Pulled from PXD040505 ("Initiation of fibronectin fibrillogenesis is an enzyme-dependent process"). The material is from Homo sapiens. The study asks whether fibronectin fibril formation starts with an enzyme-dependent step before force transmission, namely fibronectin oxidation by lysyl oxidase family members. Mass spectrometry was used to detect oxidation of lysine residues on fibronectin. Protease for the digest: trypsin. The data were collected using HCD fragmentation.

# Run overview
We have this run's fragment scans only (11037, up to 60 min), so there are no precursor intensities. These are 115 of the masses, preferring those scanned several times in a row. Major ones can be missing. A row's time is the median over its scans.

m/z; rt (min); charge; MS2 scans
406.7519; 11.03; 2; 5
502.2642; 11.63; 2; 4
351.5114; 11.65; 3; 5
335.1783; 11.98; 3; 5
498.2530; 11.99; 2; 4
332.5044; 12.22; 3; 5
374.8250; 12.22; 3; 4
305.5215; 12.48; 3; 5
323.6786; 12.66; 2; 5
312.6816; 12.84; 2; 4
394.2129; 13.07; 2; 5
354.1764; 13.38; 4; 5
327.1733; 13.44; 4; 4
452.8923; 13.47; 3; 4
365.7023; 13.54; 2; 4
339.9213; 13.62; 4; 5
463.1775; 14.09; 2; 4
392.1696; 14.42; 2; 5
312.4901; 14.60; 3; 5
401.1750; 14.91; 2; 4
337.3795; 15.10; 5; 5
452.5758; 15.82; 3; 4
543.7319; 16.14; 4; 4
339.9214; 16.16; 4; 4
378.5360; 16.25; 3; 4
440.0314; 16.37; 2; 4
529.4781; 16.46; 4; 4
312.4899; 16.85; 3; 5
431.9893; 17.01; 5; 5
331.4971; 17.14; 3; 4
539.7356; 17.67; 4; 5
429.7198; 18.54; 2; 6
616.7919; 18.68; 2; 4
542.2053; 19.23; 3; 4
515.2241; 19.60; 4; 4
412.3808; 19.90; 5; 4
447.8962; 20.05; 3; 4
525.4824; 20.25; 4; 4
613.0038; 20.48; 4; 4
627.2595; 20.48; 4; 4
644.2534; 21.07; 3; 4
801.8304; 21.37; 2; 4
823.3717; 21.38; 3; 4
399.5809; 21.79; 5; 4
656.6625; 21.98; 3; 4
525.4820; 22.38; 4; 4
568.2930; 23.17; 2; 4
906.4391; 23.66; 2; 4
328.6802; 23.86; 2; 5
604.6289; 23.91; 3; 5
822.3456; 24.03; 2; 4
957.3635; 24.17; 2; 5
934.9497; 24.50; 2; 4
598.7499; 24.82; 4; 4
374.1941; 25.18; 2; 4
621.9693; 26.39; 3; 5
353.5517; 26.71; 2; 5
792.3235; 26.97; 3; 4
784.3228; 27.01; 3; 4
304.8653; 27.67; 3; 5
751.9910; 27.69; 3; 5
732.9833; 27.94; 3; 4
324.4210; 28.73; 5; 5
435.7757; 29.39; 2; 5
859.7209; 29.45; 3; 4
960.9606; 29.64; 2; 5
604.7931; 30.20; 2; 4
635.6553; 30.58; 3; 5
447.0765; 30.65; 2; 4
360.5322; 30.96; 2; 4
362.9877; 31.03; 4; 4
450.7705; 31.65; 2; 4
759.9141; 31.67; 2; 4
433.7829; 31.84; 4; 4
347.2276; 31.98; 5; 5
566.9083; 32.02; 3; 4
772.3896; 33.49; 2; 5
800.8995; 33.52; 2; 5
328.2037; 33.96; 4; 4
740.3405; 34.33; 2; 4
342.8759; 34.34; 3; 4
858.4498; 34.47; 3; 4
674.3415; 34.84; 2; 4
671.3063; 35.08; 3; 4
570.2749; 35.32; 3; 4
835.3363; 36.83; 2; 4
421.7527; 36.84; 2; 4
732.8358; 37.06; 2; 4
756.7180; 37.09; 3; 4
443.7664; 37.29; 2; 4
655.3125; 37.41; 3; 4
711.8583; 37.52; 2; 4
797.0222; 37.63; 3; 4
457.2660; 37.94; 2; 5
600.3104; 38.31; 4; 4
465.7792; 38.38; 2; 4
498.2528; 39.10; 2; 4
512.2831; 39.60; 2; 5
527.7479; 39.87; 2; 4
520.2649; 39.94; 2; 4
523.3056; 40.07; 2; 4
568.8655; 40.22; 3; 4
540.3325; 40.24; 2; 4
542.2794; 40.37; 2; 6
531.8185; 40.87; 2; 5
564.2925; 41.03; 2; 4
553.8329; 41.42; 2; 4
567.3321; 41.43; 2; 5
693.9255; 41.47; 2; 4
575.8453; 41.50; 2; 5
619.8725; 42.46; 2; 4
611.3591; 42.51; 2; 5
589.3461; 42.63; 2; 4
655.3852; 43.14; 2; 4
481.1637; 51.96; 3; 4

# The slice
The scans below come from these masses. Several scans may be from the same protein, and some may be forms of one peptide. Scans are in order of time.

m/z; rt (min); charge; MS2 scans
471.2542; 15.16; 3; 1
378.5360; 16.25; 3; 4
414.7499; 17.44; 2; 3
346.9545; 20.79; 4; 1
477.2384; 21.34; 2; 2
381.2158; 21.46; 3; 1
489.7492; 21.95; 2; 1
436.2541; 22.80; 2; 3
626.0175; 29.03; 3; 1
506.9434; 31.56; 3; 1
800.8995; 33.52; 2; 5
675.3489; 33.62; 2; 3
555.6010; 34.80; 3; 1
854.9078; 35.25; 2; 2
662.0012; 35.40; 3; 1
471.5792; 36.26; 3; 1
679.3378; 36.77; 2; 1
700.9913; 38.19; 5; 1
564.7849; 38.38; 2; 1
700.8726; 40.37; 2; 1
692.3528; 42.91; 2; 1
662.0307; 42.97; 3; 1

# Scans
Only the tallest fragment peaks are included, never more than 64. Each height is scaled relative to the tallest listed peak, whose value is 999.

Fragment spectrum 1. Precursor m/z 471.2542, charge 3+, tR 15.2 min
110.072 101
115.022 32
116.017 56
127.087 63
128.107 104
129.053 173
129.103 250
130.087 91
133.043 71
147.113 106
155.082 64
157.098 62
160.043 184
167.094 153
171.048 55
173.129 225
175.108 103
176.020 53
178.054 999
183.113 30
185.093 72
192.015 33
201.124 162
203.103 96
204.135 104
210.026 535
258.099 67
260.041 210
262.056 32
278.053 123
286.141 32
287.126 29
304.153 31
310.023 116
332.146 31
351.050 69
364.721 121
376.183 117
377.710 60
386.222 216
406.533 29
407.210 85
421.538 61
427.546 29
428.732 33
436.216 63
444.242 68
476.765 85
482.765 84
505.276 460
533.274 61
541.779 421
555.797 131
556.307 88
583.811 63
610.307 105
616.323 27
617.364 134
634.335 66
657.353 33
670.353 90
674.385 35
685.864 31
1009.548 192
Annotation: [(147.113, "y1"), (556.307, "y6"), (670.353, "y7"), (1009.548, "y9"), (505.276, "y9++"), (555.797, "y10++"), (201.124, "b2"), (428.732, "b7++"), (129.103, "y1-H2O"), (130.087, "y1-NH3"), (183.113, "b2-H2O"), (173.129, "a2"), (286.141, "internal-TTT-H2O"), (304.153, "internal-TTT")]
Candidates, best first: {"VTTTPK(+114.03)NGPGPTK": 0.85}
Source protein: Fibronectin (FN1, P02751)

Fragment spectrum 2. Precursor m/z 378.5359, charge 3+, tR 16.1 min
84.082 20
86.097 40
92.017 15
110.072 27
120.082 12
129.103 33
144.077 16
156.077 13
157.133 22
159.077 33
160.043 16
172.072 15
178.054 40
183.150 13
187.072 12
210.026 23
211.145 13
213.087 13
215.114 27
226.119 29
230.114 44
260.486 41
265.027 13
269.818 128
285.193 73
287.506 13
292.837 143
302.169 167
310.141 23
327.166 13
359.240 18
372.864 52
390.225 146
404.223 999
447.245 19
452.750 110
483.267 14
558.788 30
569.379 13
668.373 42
Annotation: no assignments
Candidates, best first: unidentified

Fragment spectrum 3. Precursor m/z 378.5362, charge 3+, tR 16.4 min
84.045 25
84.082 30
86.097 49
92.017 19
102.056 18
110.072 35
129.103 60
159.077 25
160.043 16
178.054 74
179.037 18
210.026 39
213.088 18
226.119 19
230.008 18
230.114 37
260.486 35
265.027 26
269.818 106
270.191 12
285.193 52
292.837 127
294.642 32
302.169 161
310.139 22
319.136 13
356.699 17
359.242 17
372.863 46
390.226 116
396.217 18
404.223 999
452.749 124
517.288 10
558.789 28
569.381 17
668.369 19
Annotation: no assignments
Candidates, best first: no confident match

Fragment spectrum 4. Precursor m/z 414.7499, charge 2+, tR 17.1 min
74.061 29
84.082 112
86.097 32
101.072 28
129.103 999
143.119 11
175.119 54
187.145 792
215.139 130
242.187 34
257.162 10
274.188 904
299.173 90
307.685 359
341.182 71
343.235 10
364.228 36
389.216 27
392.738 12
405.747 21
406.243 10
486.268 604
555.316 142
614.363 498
Annotation: [(175.119, "y1"), (274.188, "y2"), (389.216, "y3"), (486.268, "y4"), (614.363, "y5"), (307.685, "y5++"), (364.228, "y6++"), (215.139, "b2"), (343.235, "b3"), (555.316, "b5"), (257.162, "y2-NH3"), (299.173, "y5-NH3++"), (74.061, "a1"), (187.145, "a2"), (405.747, "parent-H2O++"), (406.243, "parent-NH3++"), (242.187, "internal-IK"), (341.182, "internal-KPD"), (84.082, "imm. K-NH3"), (86.097, "imm. L/I")]
Candidates, best first: {"TIKPDVR": 0.99}
Source protein: Fibronectin (FN1, P02751)

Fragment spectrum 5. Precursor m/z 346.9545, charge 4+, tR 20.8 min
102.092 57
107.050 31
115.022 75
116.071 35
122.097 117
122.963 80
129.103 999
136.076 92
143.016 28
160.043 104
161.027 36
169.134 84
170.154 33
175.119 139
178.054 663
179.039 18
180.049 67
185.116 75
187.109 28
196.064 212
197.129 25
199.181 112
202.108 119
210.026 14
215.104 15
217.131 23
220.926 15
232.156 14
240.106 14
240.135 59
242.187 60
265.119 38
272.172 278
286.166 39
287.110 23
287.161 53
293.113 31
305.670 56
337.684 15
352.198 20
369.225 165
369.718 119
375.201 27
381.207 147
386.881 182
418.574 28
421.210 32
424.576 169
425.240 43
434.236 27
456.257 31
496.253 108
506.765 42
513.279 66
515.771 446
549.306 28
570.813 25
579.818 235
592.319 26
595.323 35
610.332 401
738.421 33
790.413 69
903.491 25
Annotation: [(175.119, "y1"), (272.172, "y2"), (369.225, "y3"), (185.116, "y3++"), (456.257, "y4"), (513.279, "y5"), (610.332, "y6"), (305.670, "y6++"), (738.421, "y7"), (369.718, "y7++"), (434.236, "y8++"), (515.771, "y9++"), (579.818, "y10++"), (386.881, "y10+++"), (424.576, "y11+++"), (352.198, "y3-NH3"), (496.253, "y5-NH3"), (592.319, "y6-H2O"), (506.765, "y9-H2O++"), (570.813, "y10-H2O++"), (169.134, "b3-H2O++"), (199.181, "a2"), (242.187, "internal-IK"), (265.119, "internal-YE-CO"), (293.113, "internal-YE"), (421.210, "internal-KYE"), (549.306, "internal-KYEK"), (136.076, "imm. Y")]
Candidates, best first: {"IIKYEKPGSPPR": 0.99}
Source protein: Fibronectin (FN1, P02751)

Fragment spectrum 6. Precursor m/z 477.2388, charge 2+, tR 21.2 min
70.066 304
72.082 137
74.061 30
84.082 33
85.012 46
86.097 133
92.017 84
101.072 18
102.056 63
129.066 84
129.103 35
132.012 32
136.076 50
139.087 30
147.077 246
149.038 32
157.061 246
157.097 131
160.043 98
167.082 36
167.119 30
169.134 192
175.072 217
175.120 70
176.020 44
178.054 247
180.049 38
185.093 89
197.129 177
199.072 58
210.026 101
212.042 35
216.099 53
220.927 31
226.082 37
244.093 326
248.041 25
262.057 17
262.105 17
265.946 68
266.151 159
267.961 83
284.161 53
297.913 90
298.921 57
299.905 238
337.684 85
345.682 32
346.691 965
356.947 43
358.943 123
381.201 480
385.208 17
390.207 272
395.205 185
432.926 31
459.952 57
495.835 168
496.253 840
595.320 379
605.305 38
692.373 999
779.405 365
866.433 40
Annotation: [(175.120, "y1"), (395.205, "y3"), (496.253, "y4"), (595.320, "y5"), (692.373, "y6"), (346.691, "y6++"), (779.405, "y7"), (390.207, "y7++"), (866.433, "y8"), (175.072, "b2"), (262.105, "b3"), (337.684, "y6-H2O++"), (381.201, "y7-H2O++"), (157.061, "b2-H2O"), (244.093, "b3-H2O"), (147.077, "a2"), (157.097, "internal-SP-CO"), (167.082, "internal-SP-H2O"), (169.134, "internal-PV-CO"), (185.093, "internal-SP"), (197.129, "internal-PV"), (266.151, "internal-SPV-H2O"), (284.161, "internal-SPV"), (385.208, "internal-SPVT"), (70.066, "imm. P"), (72.082, "imm. V"), (74.061, "imm. T"), (136.076, "imm. Y")]
Candidates, best first: {"SSSPVTGYR": 0.99}
Source protein: Fibronectin (FN1, P02751)

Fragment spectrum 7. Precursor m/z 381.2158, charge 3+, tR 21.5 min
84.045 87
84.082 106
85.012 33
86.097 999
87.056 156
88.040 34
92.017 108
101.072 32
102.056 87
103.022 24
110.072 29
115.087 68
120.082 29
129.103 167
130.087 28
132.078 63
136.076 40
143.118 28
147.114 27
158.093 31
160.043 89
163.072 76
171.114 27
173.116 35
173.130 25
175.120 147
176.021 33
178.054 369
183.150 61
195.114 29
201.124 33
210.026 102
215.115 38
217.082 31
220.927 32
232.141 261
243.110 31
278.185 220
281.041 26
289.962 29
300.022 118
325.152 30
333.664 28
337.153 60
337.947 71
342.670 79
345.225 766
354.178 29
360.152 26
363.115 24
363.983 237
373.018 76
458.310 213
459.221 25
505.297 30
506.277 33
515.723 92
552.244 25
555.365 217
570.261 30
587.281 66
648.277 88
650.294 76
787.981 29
Annotation: [(175.120, "y1"), (232.141, "y2"), (345.225, "y3"), (173.116, "y3++"), (458.310, "y4"), (555.365, "y5"), (278.185, "y5++"), (243.110, "b2"), (587.281, "b5"), (342.670, "b6++"), (158.093, "y1-NH3"), (505.297, "y9-H2O++"), (354.178, "b3-NH3"), (333.664, "b6-H2O++"), (87.056, "a1"), (215.115, "a2"), (143.118, "internal-IG-CO"), (171.114, "internal-IG"), (217.082, "internal-SE"), (84.045, "imm. E-H2O"), (84.082, "imm. K-NH3"), (86.097, "imm. L/I"), (101.072, "imm. Q"), (102.056, "imm. E")]
Candidates, best first: {"NQKSEPLIGR": 0.99}
Source protein: Fibronectin (FN1, P02751)

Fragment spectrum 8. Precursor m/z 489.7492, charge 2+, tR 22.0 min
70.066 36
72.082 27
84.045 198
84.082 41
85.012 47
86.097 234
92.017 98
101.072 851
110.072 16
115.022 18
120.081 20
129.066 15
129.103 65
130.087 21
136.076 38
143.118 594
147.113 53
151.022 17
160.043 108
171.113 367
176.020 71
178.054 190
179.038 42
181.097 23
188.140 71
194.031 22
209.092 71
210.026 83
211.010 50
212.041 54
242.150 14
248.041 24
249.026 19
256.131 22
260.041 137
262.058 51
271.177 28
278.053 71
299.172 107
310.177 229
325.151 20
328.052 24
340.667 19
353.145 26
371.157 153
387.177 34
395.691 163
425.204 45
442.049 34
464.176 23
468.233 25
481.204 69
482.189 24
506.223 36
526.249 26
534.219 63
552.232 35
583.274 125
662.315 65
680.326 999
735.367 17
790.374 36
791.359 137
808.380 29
Annotation: [(147.113, "y1"), (310.177, "y2"), (425.204, "y3"), (526.249, "y4"), (583.274, "y5"), (680.326, "y6"), (340.667, "y6++"), (808.380, "y7"), (171.113, "b2"), (299.172, "b3"), (129.103, "y1-H2O"), (130.087, "y1-NH3"), (662.315, "y6-H2O"), (790.374, "y7-H2O"), (791.359, "y7-NH3"), (395.691, "y7-H2O++"), (143.118, "a2"), (271.177, "a3"), (242.150, "internal-LQ"), (256.131, "internal-PGT"), (371.157, "internal-PGTD"), (534.219, "internal-PGTDY"), (70.066, "imm. P"), (84.045, "imm. Q-NH3"), (84.082, "imm. K-NH3"), (86.097, "imm. L/I"), (101.072, "imm. Q"), (136.076, "imm. Y")]
Candidates, best first: {"GLQPGTDYK": 0.99}
Source protein: Fibronectin (FN1, P02751)

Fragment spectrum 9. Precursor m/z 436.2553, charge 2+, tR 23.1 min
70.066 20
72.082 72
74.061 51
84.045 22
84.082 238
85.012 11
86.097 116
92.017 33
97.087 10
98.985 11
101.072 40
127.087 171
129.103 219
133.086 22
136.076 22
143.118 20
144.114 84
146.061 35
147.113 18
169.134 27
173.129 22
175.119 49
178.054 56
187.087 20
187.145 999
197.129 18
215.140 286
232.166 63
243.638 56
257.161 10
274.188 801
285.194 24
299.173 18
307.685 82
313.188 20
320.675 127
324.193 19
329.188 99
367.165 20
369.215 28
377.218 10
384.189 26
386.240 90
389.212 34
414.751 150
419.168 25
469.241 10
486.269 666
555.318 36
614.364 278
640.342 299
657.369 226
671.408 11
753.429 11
Relative to scan 4, the neutral mass is about 43.01 Da heavier. Shared peaks include scan 4's b2, y1, y2, y3 and y4. Shifted by that mass, divided by the ion's charge: scan 4's b3 to 386.240, y5 to 657.369, y5++ to 329.188.
Annotation: [(175.119, "y1"), (274.188, "y2"), (389.212, "y3"), (486.269, "y4"), (243.638, "y4++"), (657.369, "y5"), (329.188, "y5++"), (215.140, "b2"), (386.240, "b3"), (257.161, "y2-NH3"), (469.241, "y4-NH3"), (640.342, "y5-NH3"), (320.675, "y5-NH3++"), (753.429, "y6-NH3"), (377.218, "y6-NH3++"), (197.129, "b2-H2O"), (369.215, "b3-NH3"), (74.061, "a1"), (187.145, "a2"), (285.194, "internal-IK(+43.01)"), (384.189, "internal-K(+43.01)PD"), (70.066, "imm. P"), (72.082, "imm. V"), (86.097, "imm. L/I")]
Candidates, best first: {"TIK(+43.01)PDVR": 0.90}
Source protein: Fibronectin (FN1, P02751)

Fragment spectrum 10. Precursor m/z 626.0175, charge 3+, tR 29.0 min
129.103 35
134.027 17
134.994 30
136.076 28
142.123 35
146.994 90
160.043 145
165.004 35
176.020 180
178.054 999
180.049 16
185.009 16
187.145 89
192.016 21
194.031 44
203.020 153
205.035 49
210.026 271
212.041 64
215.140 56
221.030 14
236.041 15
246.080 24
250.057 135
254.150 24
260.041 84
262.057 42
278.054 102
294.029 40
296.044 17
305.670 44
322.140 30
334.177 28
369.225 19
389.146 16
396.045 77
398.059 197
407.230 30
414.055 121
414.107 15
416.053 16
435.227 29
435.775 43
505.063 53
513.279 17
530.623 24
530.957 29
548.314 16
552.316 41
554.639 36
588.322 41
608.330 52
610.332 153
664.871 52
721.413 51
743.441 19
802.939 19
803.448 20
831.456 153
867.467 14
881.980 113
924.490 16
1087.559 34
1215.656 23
Annotation: [(369.225, "y3"), (513.279, "y5"), (610.332, "y6"), (305.670, "y6++"), (924.490, "y8"), (1087.559, "y9"), (1215.656, "y10"), (608.330, "y10++"), (664.871, "y11++"), (721.413, "y12++"), (831.456, "y14++"), (554.639, "y14+++"), (881.980, "y15++"), (588.322, "y15+++"), (215.140, "b2"), (435.227, "b4"), (548.314, "b5"), (802.939, "b14++"), (254.150, "b3-H2O"), (187.145, "a2"), (407.230, "a4"), (322.140, "internal-TGY"), (334.177, "internal-GYI"), (136.076, "imm. Y"), (803.448, "b14++ isotope")]
Candidates, best first: {"ITGYIIKYEK(+57.02)PGSPPR": 0.40, "ITGYIIKYE(+57.02)KPGSPPR": 0.30}
Source protein: Fibronectin (FN1, P02751), if the peptide is right

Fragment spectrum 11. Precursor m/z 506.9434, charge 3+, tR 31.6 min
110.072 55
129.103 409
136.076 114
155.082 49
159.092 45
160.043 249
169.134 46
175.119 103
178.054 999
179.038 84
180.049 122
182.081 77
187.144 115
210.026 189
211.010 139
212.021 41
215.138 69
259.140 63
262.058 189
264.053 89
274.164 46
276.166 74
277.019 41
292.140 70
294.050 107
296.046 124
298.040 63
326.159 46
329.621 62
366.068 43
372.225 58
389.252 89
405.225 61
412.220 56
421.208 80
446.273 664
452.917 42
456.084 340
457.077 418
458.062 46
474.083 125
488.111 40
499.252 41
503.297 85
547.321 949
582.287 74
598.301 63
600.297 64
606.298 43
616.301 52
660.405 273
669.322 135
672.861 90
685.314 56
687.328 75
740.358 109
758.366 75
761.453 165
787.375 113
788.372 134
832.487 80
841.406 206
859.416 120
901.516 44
Annotation: [(175.119, "y1"), (276.166, "y2"), (389.252, "y3"), (446.273, "y4"), (547.321, "y5"), (274.164, "y5++"), (660.405, "y6"), (761.453, "y7"), (832.487, "y8"), (412.220, "b4"), (499.252, "b5"), (600.297, "b6"), (687.328, "b7"), (758.366, "b8"), (859.416, "b9"), (259.140, "y2-NH3"), (372.225, "y3-NH3"), (901.516, "y9-H2O"), (672.861, "y14-H2O++"), (582.287, "b6-H2O"), (669.322, "b7-H2O"), (740.358, "b8-H2O"), (841.406, "b9-H2O"), (129.103, "a1"), (155.082, "internal-PG"), (187.144, "internal-TL-CO"), (215.138, "internal-TL")]
Candidates, best first: {"(+57.02)-VPGTSTSATLTGLTR": 0.65}
Source protein: Fibronectin (FN1, P02751), if the peptide is right

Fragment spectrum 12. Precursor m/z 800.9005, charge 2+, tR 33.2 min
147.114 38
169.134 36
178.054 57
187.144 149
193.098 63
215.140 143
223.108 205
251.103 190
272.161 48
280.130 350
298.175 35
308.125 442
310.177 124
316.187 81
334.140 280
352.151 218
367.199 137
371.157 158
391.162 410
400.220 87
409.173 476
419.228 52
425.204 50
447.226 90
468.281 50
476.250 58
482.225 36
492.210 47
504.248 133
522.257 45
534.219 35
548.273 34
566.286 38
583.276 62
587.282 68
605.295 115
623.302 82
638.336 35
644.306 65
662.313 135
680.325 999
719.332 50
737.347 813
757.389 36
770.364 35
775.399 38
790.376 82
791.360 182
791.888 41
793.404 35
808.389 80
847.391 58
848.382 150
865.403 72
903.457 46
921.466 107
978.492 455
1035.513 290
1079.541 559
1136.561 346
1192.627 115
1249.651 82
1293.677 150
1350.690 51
Annotation: no assignments
Candidates, best first: none found

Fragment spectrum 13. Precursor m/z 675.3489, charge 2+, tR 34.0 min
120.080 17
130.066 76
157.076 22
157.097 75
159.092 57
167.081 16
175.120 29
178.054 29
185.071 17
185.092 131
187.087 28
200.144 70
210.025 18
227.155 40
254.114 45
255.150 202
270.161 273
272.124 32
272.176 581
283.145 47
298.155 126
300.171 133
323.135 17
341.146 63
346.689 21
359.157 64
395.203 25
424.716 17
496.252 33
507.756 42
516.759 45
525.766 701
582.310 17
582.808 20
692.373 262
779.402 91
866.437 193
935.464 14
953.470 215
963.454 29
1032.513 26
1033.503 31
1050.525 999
Against scan 6, the neutral mass is about 396.22 Da heavier. Shared peaks include scan 6's y1, y3, y4, y6, y6++, y7 and y8.
Annotation: [(175.120, "y1"), (395.203, "y3"), (496.252, "y4"), (692.373, "y6"), (346.689, "y6++"), (779.402, "y7"), (866.437, "y8"), (953.470, "y9"), (1050.525, "y10"), (525.766, "y10++"), (582.310, "y11++"), (300.171, "b2"), (424.716, "y8-H2O++"), (935.464, "y9-H2O"), (1032.513, "y10-H2O"), (1033.503, "y10-NH3"), (516.759, "y10-H2O++"), (272.176, "a2"), (157.097, "internal-PS-CO"), (167.081, "internal-PS-H2O"), (185.092, "internal-PS"), (254.114, "internal-PSS-H2O"), (272.124, "internal-PSS"), (359.157, "internal-PSSS"), (159.092, "imm. W"), (582.808, "y11++ isotope")]
Candidates, best first: {"WLPSSSPVTGYR": 0.99}
Source protein: Fibronectin (FN1, P02751)

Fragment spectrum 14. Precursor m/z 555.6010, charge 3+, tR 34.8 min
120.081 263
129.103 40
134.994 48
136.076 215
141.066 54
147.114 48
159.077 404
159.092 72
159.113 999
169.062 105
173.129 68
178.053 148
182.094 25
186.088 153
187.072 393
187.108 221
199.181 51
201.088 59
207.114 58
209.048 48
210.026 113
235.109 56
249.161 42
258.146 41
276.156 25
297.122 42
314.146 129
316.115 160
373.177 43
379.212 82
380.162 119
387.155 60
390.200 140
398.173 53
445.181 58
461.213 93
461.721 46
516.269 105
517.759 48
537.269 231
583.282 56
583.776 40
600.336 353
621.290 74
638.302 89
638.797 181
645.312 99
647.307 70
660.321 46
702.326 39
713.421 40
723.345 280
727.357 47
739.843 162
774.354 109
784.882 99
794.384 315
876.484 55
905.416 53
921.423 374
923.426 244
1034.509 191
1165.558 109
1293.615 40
Annotation: [(379.212, "y3"), (516.269, "y4"), (645.312, "y5"), (774.354, "y6"), (921.423, "y7"), (461.213, "y7++"), (1034.509, "y8"), (517.759, "y8++"), (1165.558, "y9"), (583.282, "y9++"), (1293.615, "y10"), (647.307, "y10++"), (739.843, "y12++"), (187.108, "b2"), (638.302, "y10-H2O++"), (638.797, "y10-NH3++"), (702.326, "y11-H2O++"), (159.113, "a2"), (186.088, "internal-GQ"), (314.146, "internal-GQQ"), (390.200, "internal-IFE"), (120.081, "imm. F")]
Candidates, best first: {"SVGQQMIFEEHGFR": 0.99}
Source protein: Fibronectin (FN1, P02751)

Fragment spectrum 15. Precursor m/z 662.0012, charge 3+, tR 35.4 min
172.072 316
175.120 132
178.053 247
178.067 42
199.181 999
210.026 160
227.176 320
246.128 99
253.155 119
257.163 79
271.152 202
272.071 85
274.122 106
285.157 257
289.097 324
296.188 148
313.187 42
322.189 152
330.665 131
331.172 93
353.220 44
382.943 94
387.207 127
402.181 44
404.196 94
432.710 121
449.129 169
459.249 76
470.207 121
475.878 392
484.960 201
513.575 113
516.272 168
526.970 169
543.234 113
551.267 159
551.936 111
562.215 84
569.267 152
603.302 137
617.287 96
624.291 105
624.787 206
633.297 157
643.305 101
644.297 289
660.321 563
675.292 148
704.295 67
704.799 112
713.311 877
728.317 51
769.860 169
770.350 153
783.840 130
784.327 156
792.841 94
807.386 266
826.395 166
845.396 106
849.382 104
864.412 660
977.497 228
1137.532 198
Annotation: [(175.120, "y1"), (322.189, "y2"), (459.249, "y3"), (516.272, "y4"), (603.302, "y5"), (660.321, "y6"), (330.665, "y6++"), (807.386, "y7"), (404.196, "y7++"), (864.412, "y8"), (432.710, "y8++"), (977.497, "y9"), (1137.532, "y10"), (569.267, "y10++"), (633.297, "y11++"), (713.311, "y12++"), (769.860, "y13++"), (826.395, "y14++"), (551.267, "y14+++"), (643.305, "y6-NH3"), (624.291, "y11-H2O++"), (624.787, "y11-NH3++"), (704.295, "y12-H2O++"), (704.799, "y12-NH3++"), (199.181, "internal-LL-CO"), (227.176, "internal-LL"), (246.128, "internal-LC(+57.02)-CO"), (274.122, "internal-LC(+57.02)"), (289.097, "internal-C(+57.02)Q"), (387.207, "internal-LLC(+57.02)"), (402.181, "internal-LC(+57.02)Q"), (449.129, "internal-C(+57.02)QC(+57.02)"), (562.215, "internal-LC(+57.02)QC(+57.02)")]
Candidates, best first: {"GFKLLC(+57.02)QC(+57.02)LGFGSGHFR": 0.99}
Source protein: Fibronectin (FN1, P02751)

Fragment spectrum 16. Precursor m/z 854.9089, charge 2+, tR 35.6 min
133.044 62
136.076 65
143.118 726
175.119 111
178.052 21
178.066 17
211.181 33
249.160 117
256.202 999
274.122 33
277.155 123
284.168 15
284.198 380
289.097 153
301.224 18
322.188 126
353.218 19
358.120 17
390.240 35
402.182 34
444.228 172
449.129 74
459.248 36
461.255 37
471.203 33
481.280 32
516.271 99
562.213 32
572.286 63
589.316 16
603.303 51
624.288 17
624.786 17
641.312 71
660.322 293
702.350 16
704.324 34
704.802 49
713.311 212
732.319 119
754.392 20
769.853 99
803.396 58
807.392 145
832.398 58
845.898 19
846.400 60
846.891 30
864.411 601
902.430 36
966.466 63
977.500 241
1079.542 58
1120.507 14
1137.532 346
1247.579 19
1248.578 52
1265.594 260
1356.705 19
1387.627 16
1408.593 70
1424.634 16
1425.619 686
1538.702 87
Against scan 15, this peptide measures about 275.18 Da lighter. The peaks in common include that scan's y5, y6, y7, y8, y9, y10, y12++ and y13++.
Annotation: [(175.119, "y1"), (322.188, "y2"), (459.248, "y3"), (516.271, "y4"), (603.303, "y5"), (660.322, "y6"), (807.392, "y7"), (864.411, "y8"), (977.500, "y9"), (1137.532, "y10"), (1265.594, "y11"), (1425.619, "y12"), (713.311, "y12++"), (1538.702, "y13"), (769.853, "y13++"), (284.198, "b2"), (444.228, "b3"), (572.286, "b4"), (732.319, "b5"), (902.430, "b7"), (1387.627, "b12"), (1120.507, "y10-NH3"), (1247.579, "y11-H2O"), (624.288, "y11-H2O++"), (624.786, "y11-NH3++"), (1408.593, "y12-NH3"), (704.802, "y12-NH3++"), (143.118, "a1"), (256.202, "a2"), (704.324, "a5"), (845.898, "parent-H2O++"), (846.400, "parent-NH3++"), (274.122, "internal-LC(+57.02)"), (289.097, "internal-C(+57.02)Q"), (402.182, "internal-LC(+57.02)Q"), (449.129, "internal-C(+57.02)QC(+57.02)"), (562.213, "internal-LC(+57.02)QC(+57.02)"), (133.044, "imm. C(cam)")]
Candidates, best first: {"(+57.02)-LLC(+57.02)QC(+57.02)LGFGSGHFR": 0.85}
Source protein: Fibronectin (FN1, P02751)

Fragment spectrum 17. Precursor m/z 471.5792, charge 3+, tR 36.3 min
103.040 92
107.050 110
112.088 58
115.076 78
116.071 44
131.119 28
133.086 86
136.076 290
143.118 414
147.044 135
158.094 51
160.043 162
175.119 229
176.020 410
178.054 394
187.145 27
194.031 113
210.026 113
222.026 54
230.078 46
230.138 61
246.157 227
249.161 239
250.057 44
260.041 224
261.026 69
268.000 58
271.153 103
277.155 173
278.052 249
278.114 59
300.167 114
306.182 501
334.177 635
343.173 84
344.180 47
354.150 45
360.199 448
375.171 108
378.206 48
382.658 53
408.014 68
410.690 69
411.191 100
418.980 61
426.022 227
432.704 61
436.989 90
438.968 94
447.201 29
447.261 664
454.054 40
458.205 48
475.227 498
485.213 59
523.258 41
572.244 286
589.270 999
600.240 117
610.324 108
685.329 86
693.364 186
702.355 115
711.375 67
Annotation: [(175.119, "y1"), (246.157, "y2"), (360.199, "y3"), (475.227, "y4"), (589.270, "y5"), (702.355, "y6"), (334.177, "b2"), (447.261, "b3"), (610.324, "b4"), (711.375, "b5"), (158.094, "y1-NH3"), (343.173, "y3-NH3"), (458.205, "y4-NH3"), (572.244, "y5-NH3"), (685.329, "y6-NH3"), (693.364, "b5-H2O"), (143.118, "a1"), (306.182, "a2"), (230.078, "internal-ND"), (249.161, "internal-YL-CO"), (277.155, "internal-YL"), (112.088, "imm. R-NH3"), (136.076, "imm. Y")]
Candidates, best first: {"(+57.02)-IYLYTLNDNAR": 0.70}
Source protein: Fibronectin (FN1, P02751), if the peptide is right

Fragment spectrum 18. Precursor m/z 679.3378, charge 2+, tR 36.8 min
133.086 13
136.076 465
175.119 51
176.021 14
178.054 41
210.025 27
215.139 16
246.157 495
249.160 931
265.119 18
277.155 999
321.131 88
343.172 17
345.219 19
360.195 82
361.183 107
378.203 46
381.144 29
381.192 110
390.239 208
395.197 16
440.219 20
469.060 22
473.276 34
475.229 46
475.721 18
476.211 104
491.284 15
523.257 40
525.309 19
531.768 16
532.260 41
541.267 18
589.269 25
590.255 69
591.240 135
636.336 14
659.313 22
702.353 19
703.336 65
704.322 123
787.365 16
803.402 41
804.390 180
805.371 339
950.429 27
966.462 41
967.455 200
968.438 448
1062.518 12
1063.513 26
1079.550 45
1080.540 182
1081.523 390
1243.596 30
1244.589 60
Annotation: [(175.119, "y1"), (246.157, "y2"), (361.183, "y3"), (476.211, "y4"), (591.240, "y5"), (704.322, "y6"), (805.371, "y7"), (968.438, "y8"), (1081.523, "y9"), (541.267, "y9++"), (1244.589, "y10"), (277.155, "b2"), (390.239, "b3"), (343.172, "y3-H2O"), (787.365, "y7-H2O"), (950.429, "y8-H2O"), (1063.513, "y9-H2O"), (532.260, "y9-H2O++"), (636.336, "b5-H2O"), (249.160, "a2"), (215.139, "internal-TL"), (265.119, "internal-YT"), (360.195, "internal-LYT-H2O"), (378.203, "internal-LYT"), (440.219, "internal-YLY"), (491.284, "internal-LYTL"), (136.076, "imm. Y")]
Candidates, best first: {"IYLYTLN(+0.98)DN(+0.98)AR": 0.98}
Source protein: Fibronectin (FN1, P02751)

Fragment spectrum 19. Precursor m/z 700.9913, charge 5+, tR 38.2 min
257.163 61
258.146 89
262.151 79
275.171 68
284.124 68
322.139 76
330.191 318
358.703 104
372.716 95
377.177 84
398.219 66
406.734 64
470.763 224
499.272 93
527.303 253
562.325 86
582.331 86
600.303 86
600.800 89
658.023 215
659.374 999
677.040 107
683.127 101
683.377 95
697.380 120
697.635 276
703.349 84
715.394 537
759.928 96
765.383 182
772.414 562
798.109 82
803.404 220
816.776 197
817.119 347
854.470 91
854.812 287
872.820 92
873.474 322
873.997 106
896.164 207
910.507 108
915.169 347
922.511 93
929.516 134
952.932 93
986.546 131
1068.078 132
Annotation: [(275.171, "y2"), (562.325, "y5"), (659.374, "y6"), (330.191, "y6++"), (873.474, "y8"), (986.546, "y9"), (922.511, "y17++"), (1068.078, "y19++"), (816.776, "y22+++"), (854.470, "y23+++"), (929.516, "y25+++"), (715.394, "b6"), (406.734, "b7++"), (470.763, "b8++"), (527.303, "b9++"), (915.169, "b24+++"), (257.163, "y2-H2O"), (258.146, "y2-NH3"), (683.377, "y13-NH3++"), (398.219, "b7-NH3++"), (697.380, "parent-H2O^5"), (284.124, "internal-GPE")]
Candidates, best first: {"KKTDELPQLVTLPH(+57.02)PNLHGPEILDVPSTVQK": 0.25, "KKTDELPQLVTLPHPNLH(+57.02)GPEILDVPSTVQK": 0.05}
Source protein: Fibronectin (FN1, P02751), if the peptide is right

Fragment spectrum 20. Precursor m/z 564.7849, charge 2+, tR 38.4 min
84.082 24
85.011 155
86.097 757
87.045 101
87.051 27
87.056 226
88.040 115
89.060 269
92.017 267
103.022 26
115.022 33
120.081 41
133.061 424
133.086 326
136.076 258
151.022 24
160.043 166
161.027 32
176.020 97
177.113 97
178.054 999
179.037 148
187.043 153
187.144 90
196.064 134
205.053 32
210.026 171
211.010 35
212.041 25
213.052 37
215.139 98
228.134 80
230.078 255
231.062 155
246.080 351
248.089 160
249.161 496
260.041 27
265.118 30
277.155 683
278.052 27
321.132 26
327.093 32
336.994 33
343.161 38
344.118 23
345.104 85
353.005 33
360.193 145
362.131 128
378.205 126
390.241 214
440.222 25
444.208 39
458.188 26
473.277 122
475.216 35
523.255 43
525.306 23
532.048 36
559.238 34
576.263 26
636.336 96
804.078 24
Compared with scan 18, this peptide measures about 229.11 Da lighter. Recurring here: scan 18's b2 and b3. Shifted by that mass: scan 18's y5 to 362.131 (y3 here), y6 to 475.216 (y4 here), y7 to 576.263 (y5 here).
Annotation: [(133.061, "y1"), (248.089, "y2"), (362.131, "y3"), (475.216, "y4"), (576.263, "y5"), (277.155, "b2"), (390.241, "b3"), (230.078, "y2-H2O"), (231.062, "y2-NH3"), (344.118, "y3-H2O"), (345.104, "y3-NH3"), (458.188, "y4-NH3"), (559.238, "y5-NH3"), (636.336, "b5-H2O"), (249.161, "a2"), (187.144, "internal-TL-CO"), (215.139, "internal-TL"), (228.134, "internal-LN"), (265.118, "internal-YT"), (343.161, "internal-LND"), (360.193, "internal-LYT-H2O"), (378.205, "internal-LYT"), (440.222, "internal-YLY"), (444.208, "internal-TLND"), (86.097, "imm. L/I"), (87.056, "imm. N"), (88.040, "imm. D"), (136.076, "imm. Y")]
Candidates, best first: {"IYLYTLNDN": 0.99}
Source protein: Fibronectin (FN1, P02751)

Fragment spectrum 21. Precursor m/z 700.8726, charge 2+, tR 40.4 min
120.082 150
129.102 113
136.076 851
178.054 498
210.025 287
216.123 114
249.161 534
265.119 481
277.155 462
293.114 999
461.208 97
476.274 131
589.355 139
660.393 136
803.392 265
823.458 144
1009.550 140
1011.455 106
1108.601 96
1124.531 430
Annotation: [(476.274, "y4"), (589.355, "y5"), (660.393, "y6"), (823.458, "y7"), (1009.550, "y9"), (293.114, "b2"), (461.208, "b4-H2O"), (265.119, "a2"), (136.076, "imm. Y")]
Candidates, best first: {"YEVSVYALKDTL": 0.99}
Source protein: Fibronectin (FN1, P02751)

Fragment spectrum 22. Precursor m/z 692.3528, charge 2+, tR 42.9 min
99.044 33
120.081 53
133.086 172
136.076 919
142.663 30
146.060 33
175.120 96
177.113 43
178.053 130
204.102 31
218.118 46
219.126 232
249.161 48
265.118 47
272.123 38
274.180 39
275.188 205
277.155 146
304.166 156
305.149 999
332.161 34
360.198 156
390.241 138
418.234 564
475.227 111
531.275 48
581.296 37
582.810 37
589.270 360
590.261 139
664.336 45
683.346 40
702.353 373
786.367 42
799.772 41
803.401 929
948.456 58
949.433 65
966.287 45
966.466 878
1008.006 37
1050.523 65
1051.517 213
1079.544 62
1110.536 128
Annotation: [(175.120, "y1"), (360.198, "y3"), (475.227, "y4"), (589.270, "y5"), (702.353, "y6"), (803.401, "y7"), (966.466, "y8"), (1079.544, "y9"), (305.149, "b2"), (418.234, "b3"), (581.296, "b4"), (786.367, "y7-NH3"), (948.456, "y8-H2O"), (949.433, "y8-NH3"), (531.275, "y9-H2O++"), (664.336, "b5-H2O"), (277.155, "a2"), (390.241, "a3"), (683.346, "parent-H2O++"), (265.118, "internal-YT"), (136.076, "imm. Y")]
Candidates, best first: {"(+27.99)-IYLYTLNDNAR": 0.90}
Source protein: Fibronectin (FN1, P02751)

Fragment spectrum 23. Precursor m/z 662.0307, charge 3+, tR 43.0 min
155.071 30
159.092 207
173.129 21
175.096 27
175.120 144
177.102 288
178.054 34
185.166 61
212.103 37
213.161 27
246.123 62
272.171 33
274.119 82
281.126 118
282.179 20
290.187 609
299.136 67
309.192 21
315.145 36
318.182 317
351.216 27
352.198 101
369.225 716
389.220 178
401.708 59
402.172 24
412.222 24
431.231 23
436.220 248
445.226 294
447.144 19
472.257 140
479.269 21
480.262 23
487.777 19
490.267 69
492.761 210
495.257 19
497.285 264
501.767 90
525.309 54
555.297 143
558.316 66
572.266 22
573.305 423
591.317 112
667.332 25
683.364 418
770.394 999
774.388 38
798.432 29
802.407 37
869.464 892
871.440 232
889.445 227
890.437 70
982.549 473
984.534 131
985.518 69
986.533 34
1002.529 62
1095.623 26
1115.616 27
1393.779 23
Annotation: [(175.120, "y1"), (272.171, "y2"), (369.225, "y3"), (497.285, "y4"), (683.364, "y5"), (770.394, "y6"), (869.464, "y7"), (982.549, "y8"), (798.432, "y14++"), (318.182, "b2"), (389.220, "b3"), (490.267, "b4"), (591.317, "b5"), (802.407, "b7"), (889.445, "b8"), (1002.529, "b9"), (1115.616, "b10"), (351.216, "y3-H2O"), (352.198, "y3-NH3"), (480.262, "y4-NH3"), (472.257, "b4-H2O"), (573.305, "b5-H2O"), (871.440, "b8-H2O"), (177.102, "a1"), (290.187, "a2"), (185.166, "internal-LV-CO"), (212.103, "internal-PN"), (213.161, "internal-LV"), (246.123, "internal-SW-CO"), (274.119, "internal-SW"), (281.126, "internal-PNS-H2O"), (299.136, "internal-PNS"), (315.145, "internal-WQ"), (412.222, "internal-PNSL"), (525.309, "internal-PNSLL"), (159.092, "imm. W")]
Candidates, best first: {"(+57.02)-FLATTPNSLLVSWQPPR": 0.55}
Source protein: Fibronectin (FN1, P02751), if the peptide is right

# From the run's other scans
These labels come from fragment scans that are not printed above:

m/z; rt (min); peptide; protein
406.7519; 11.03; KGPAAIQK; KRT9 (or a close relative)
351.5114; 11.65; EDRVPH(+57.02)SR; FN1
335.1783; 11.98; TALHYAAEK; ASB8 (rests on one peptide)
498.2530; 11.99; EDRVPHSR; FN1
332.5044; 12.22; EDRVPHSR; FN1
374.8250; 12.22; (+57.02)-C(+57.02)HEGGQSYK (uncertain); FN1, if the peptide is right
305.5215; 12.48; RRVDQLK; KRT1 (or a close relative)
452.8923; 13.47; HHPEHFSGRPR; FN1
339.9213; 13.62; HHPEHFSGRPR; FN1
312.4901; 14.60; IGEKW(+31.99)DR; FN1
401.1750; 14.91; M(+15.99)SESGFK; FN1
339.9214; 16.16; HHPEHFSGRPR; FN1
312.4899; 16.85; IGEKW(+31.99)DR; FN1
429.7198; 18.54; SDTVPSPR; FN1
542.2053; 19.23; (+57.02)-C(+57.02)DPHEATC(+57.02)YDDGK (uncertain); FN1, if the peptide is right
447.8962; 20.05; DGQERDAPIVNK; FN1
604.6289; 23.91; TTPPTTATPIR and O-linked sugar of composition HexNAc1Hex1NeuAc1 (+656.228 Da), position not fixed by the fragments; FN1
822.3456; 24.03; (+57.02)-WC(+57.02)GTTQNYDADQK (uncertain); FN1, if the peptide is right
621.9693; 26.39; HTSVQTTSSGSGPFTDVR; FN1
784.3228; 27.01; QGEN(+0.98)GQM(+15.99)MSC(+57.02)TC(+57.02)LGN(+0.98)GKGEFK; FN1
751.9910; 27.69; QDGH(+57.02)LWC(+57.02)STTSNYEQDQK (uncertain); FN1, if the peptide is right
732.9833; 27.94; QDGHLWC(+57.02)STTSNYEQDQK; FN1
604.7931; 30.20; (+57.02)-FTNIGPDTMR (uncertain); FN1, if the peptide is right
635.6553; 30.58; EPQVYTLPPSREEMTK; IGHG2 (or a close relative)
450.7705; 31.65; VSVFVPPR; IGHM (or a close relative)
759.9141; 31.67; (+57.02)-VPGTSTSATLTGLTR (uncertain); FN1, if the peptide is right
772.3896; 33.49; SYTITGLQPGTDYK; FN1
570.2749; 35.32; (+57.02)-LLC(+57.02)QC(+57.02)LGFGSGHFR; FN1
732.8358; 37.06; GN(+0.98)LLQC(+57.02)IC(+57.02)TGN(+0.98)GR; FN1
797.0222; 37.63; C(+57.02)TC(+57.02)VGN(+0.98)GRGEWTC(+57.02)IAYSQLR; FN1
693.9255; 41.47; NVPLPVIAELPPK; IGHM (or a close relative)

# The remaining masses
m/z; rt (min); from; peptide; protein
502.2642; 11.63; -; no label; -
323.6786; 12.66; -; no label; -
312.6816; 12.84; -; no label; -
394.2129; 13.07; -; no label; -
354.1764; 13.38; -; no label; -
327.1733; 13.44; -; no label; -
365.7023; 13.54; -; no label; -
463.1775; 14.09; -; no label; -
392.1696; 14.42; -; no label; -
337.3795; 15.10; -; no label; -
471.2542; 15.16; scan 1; VTTTPK(+114.03)NGPGPTK; FN1
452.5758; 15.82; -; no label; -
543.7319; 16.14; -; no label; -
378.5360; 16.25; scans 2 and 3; no label; -
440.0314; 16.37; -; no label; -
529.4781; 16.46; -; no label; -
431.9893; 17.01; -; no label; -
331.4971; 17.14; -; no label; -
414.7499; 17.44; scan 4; TIKPDVR; FN1
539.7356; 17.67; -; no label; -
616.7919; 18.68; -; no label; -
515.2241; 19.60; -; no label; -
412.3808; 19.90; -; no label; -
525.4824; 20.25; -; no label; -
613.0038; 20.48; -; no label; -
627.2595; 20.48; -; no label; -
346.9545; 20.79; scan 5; IIKYEKPGSPPR; FN1
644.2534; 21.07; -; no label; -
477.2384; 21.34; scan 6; SSSPVTGYR; FN1
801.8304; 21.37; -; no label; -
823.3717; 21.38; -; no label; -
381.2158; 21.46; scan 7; NQKSEPLIGR; FN1
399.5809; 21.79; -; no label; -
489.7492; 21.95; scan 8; GLQPGTDYK; FN1
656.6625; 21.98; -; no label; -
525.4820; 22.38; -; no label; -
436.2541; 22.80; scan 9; TIK(+43.01)PDVR; FN1
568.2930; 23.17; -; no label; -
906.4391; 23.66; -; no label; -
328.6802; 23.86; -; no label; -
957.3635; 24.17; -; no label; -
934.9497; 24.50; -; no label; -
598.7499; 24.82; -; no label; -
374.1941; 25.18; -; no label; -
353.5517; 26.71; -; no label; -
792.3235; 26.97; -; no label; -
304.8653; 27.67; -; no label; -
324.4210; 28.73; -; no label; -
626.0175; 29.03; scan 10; ITGYIIKYEK(+57.02)PGSPPR (only a guess); FN1, if the peptide is right
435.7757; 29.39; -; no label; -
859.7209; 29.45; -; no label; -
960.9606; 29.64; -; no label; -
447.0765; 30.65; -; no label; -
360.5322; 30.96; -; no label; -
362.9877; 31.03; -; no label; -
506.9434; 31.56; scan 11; (+57.02)-VPGTSTSATLTGLTR (uncertain); FN1, if the peptide is right
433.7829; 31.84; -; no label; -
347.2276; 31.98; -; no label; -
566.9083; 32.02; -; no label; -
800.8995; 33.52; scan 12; no label; -
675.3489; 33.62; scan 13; WLPSSSPVTGYR; FN1
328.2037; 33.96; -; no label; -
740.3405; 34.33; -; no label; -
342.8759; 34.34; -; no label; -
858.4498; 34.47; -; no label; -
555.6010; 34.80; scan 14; SVGQQMIFEEHGFR; FN1
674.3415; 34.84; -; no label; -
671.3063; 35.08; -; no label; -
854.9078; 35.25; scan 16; (+57.02)-LLC(+57.02)QC(+57.02)LGFGSGHFR; FN1
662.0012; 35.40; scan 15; GFKLLC(+57.02)QC(+57.02)LGFGSGHFR; FN1
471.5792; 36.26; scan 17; (+57.02)-IYLYTLNDNAR (uncertain); FN1, if the peptide is right
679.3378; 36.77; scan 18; IYLYTLN(+0.98)DN(+0.98)AR; FN1
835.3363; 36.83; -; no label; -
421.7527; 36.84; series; likely a PEG-type polymer or detergent, in a series with steps of C2H4O; -
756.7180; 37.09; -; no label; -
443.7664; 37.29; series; likely a PEG-type polymer or detergent, in a series with steps of C2H4O; -
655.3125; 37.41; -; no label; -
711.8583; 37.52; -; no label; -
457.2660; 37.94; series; likely a PEG-type polymer or detergent, in a series with steps of C2H4O; -
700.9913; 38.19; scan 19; KKTDELPQLVTLPH(+57.02)PNLHGPEILDVPSTVQK (only a guess); FN1, if the peptide is right
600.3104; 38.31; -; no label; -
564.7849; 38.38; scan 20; IYLYTLNDN; FN1
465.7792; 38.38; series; likely a PEG-type polymer or detergent, in a series with steps of C2H4O; -
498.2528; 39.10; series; likely a PEG-type polymer or detergent, in a series with steps of C2H4O; -
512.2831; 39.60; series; likely a PEG-type polymer or detergent, in a series with steps of C2H4O; -
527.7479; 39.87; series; likely a PEG-type polymer or detergent, in a series with steps of C2H4O; -
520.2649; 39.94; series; likely a PEG-type polymer or detergent, in a series with steps of C2H4O; -
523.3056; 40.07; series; likely a PEG-type polymer or detergent, in a series with steps of C2H4O; -
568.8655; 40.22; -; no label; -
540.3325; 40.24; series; likely a PEG-type polymer or detergent, in a series with steps of C2H4O; -
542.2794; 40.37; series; likely a PEG-type polymer or detergent, in a series with steps of C2H4O; -
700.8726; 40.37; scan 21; YEVSVYALKDTL; FN1
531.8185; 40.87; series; likely a PEG-type polymer or detergent, in a series with steps of C2H4O; -
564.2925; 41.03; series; likely a PEG-type polymer or detergent, in a series with steps of C2H4O; -
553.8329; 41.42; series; likely a PEG-type polymer or detergent, in a series with steps of C2H4O; -
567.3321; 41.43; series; likely a PEG-type polymer or detergent, in a series with steps of C2H4O; -
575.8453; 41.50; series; likely a PEG-type polymer or detergent, in a series with steps of C2H4O; -
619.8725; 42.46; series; likely a PEG-type polymer or detergent, in a series with steps of C2H4O; -
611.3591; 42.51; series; likely a PEG-type polymer or detergent, in a series with steps of C2H4O; -
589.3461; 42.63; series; likely a PEG-type polymer or detergent, in a series with steps of C2H4O; -
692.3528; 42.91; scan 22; (+27.99)-IYLYTLNDNAR; FN1
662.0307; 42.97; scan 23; (+57.02)-FLATTPNSLLVSWQPPR (uncertain); FN1, if the peptide is right
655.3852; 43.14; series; likely a PEG-type polymer or detergent, in a series with steps of C2H4O; -
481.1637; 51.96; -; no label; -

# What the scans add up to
- Scans 1, 4, 5, 6, 7, 8, 9, 13, 14, 15, 16, 18, 20, 21 and 22: 13 peptides of Fibronectin (FN1, P02751). These scans cover residues 1653-1677, 1879-1890, 1951-1957, 1963-1982, 2025-2036, 2070-2079, 2136-2149 and 2319-2335 of its 2477 residues. Scans 10, 11, 17, 19 and 23 may belong here too.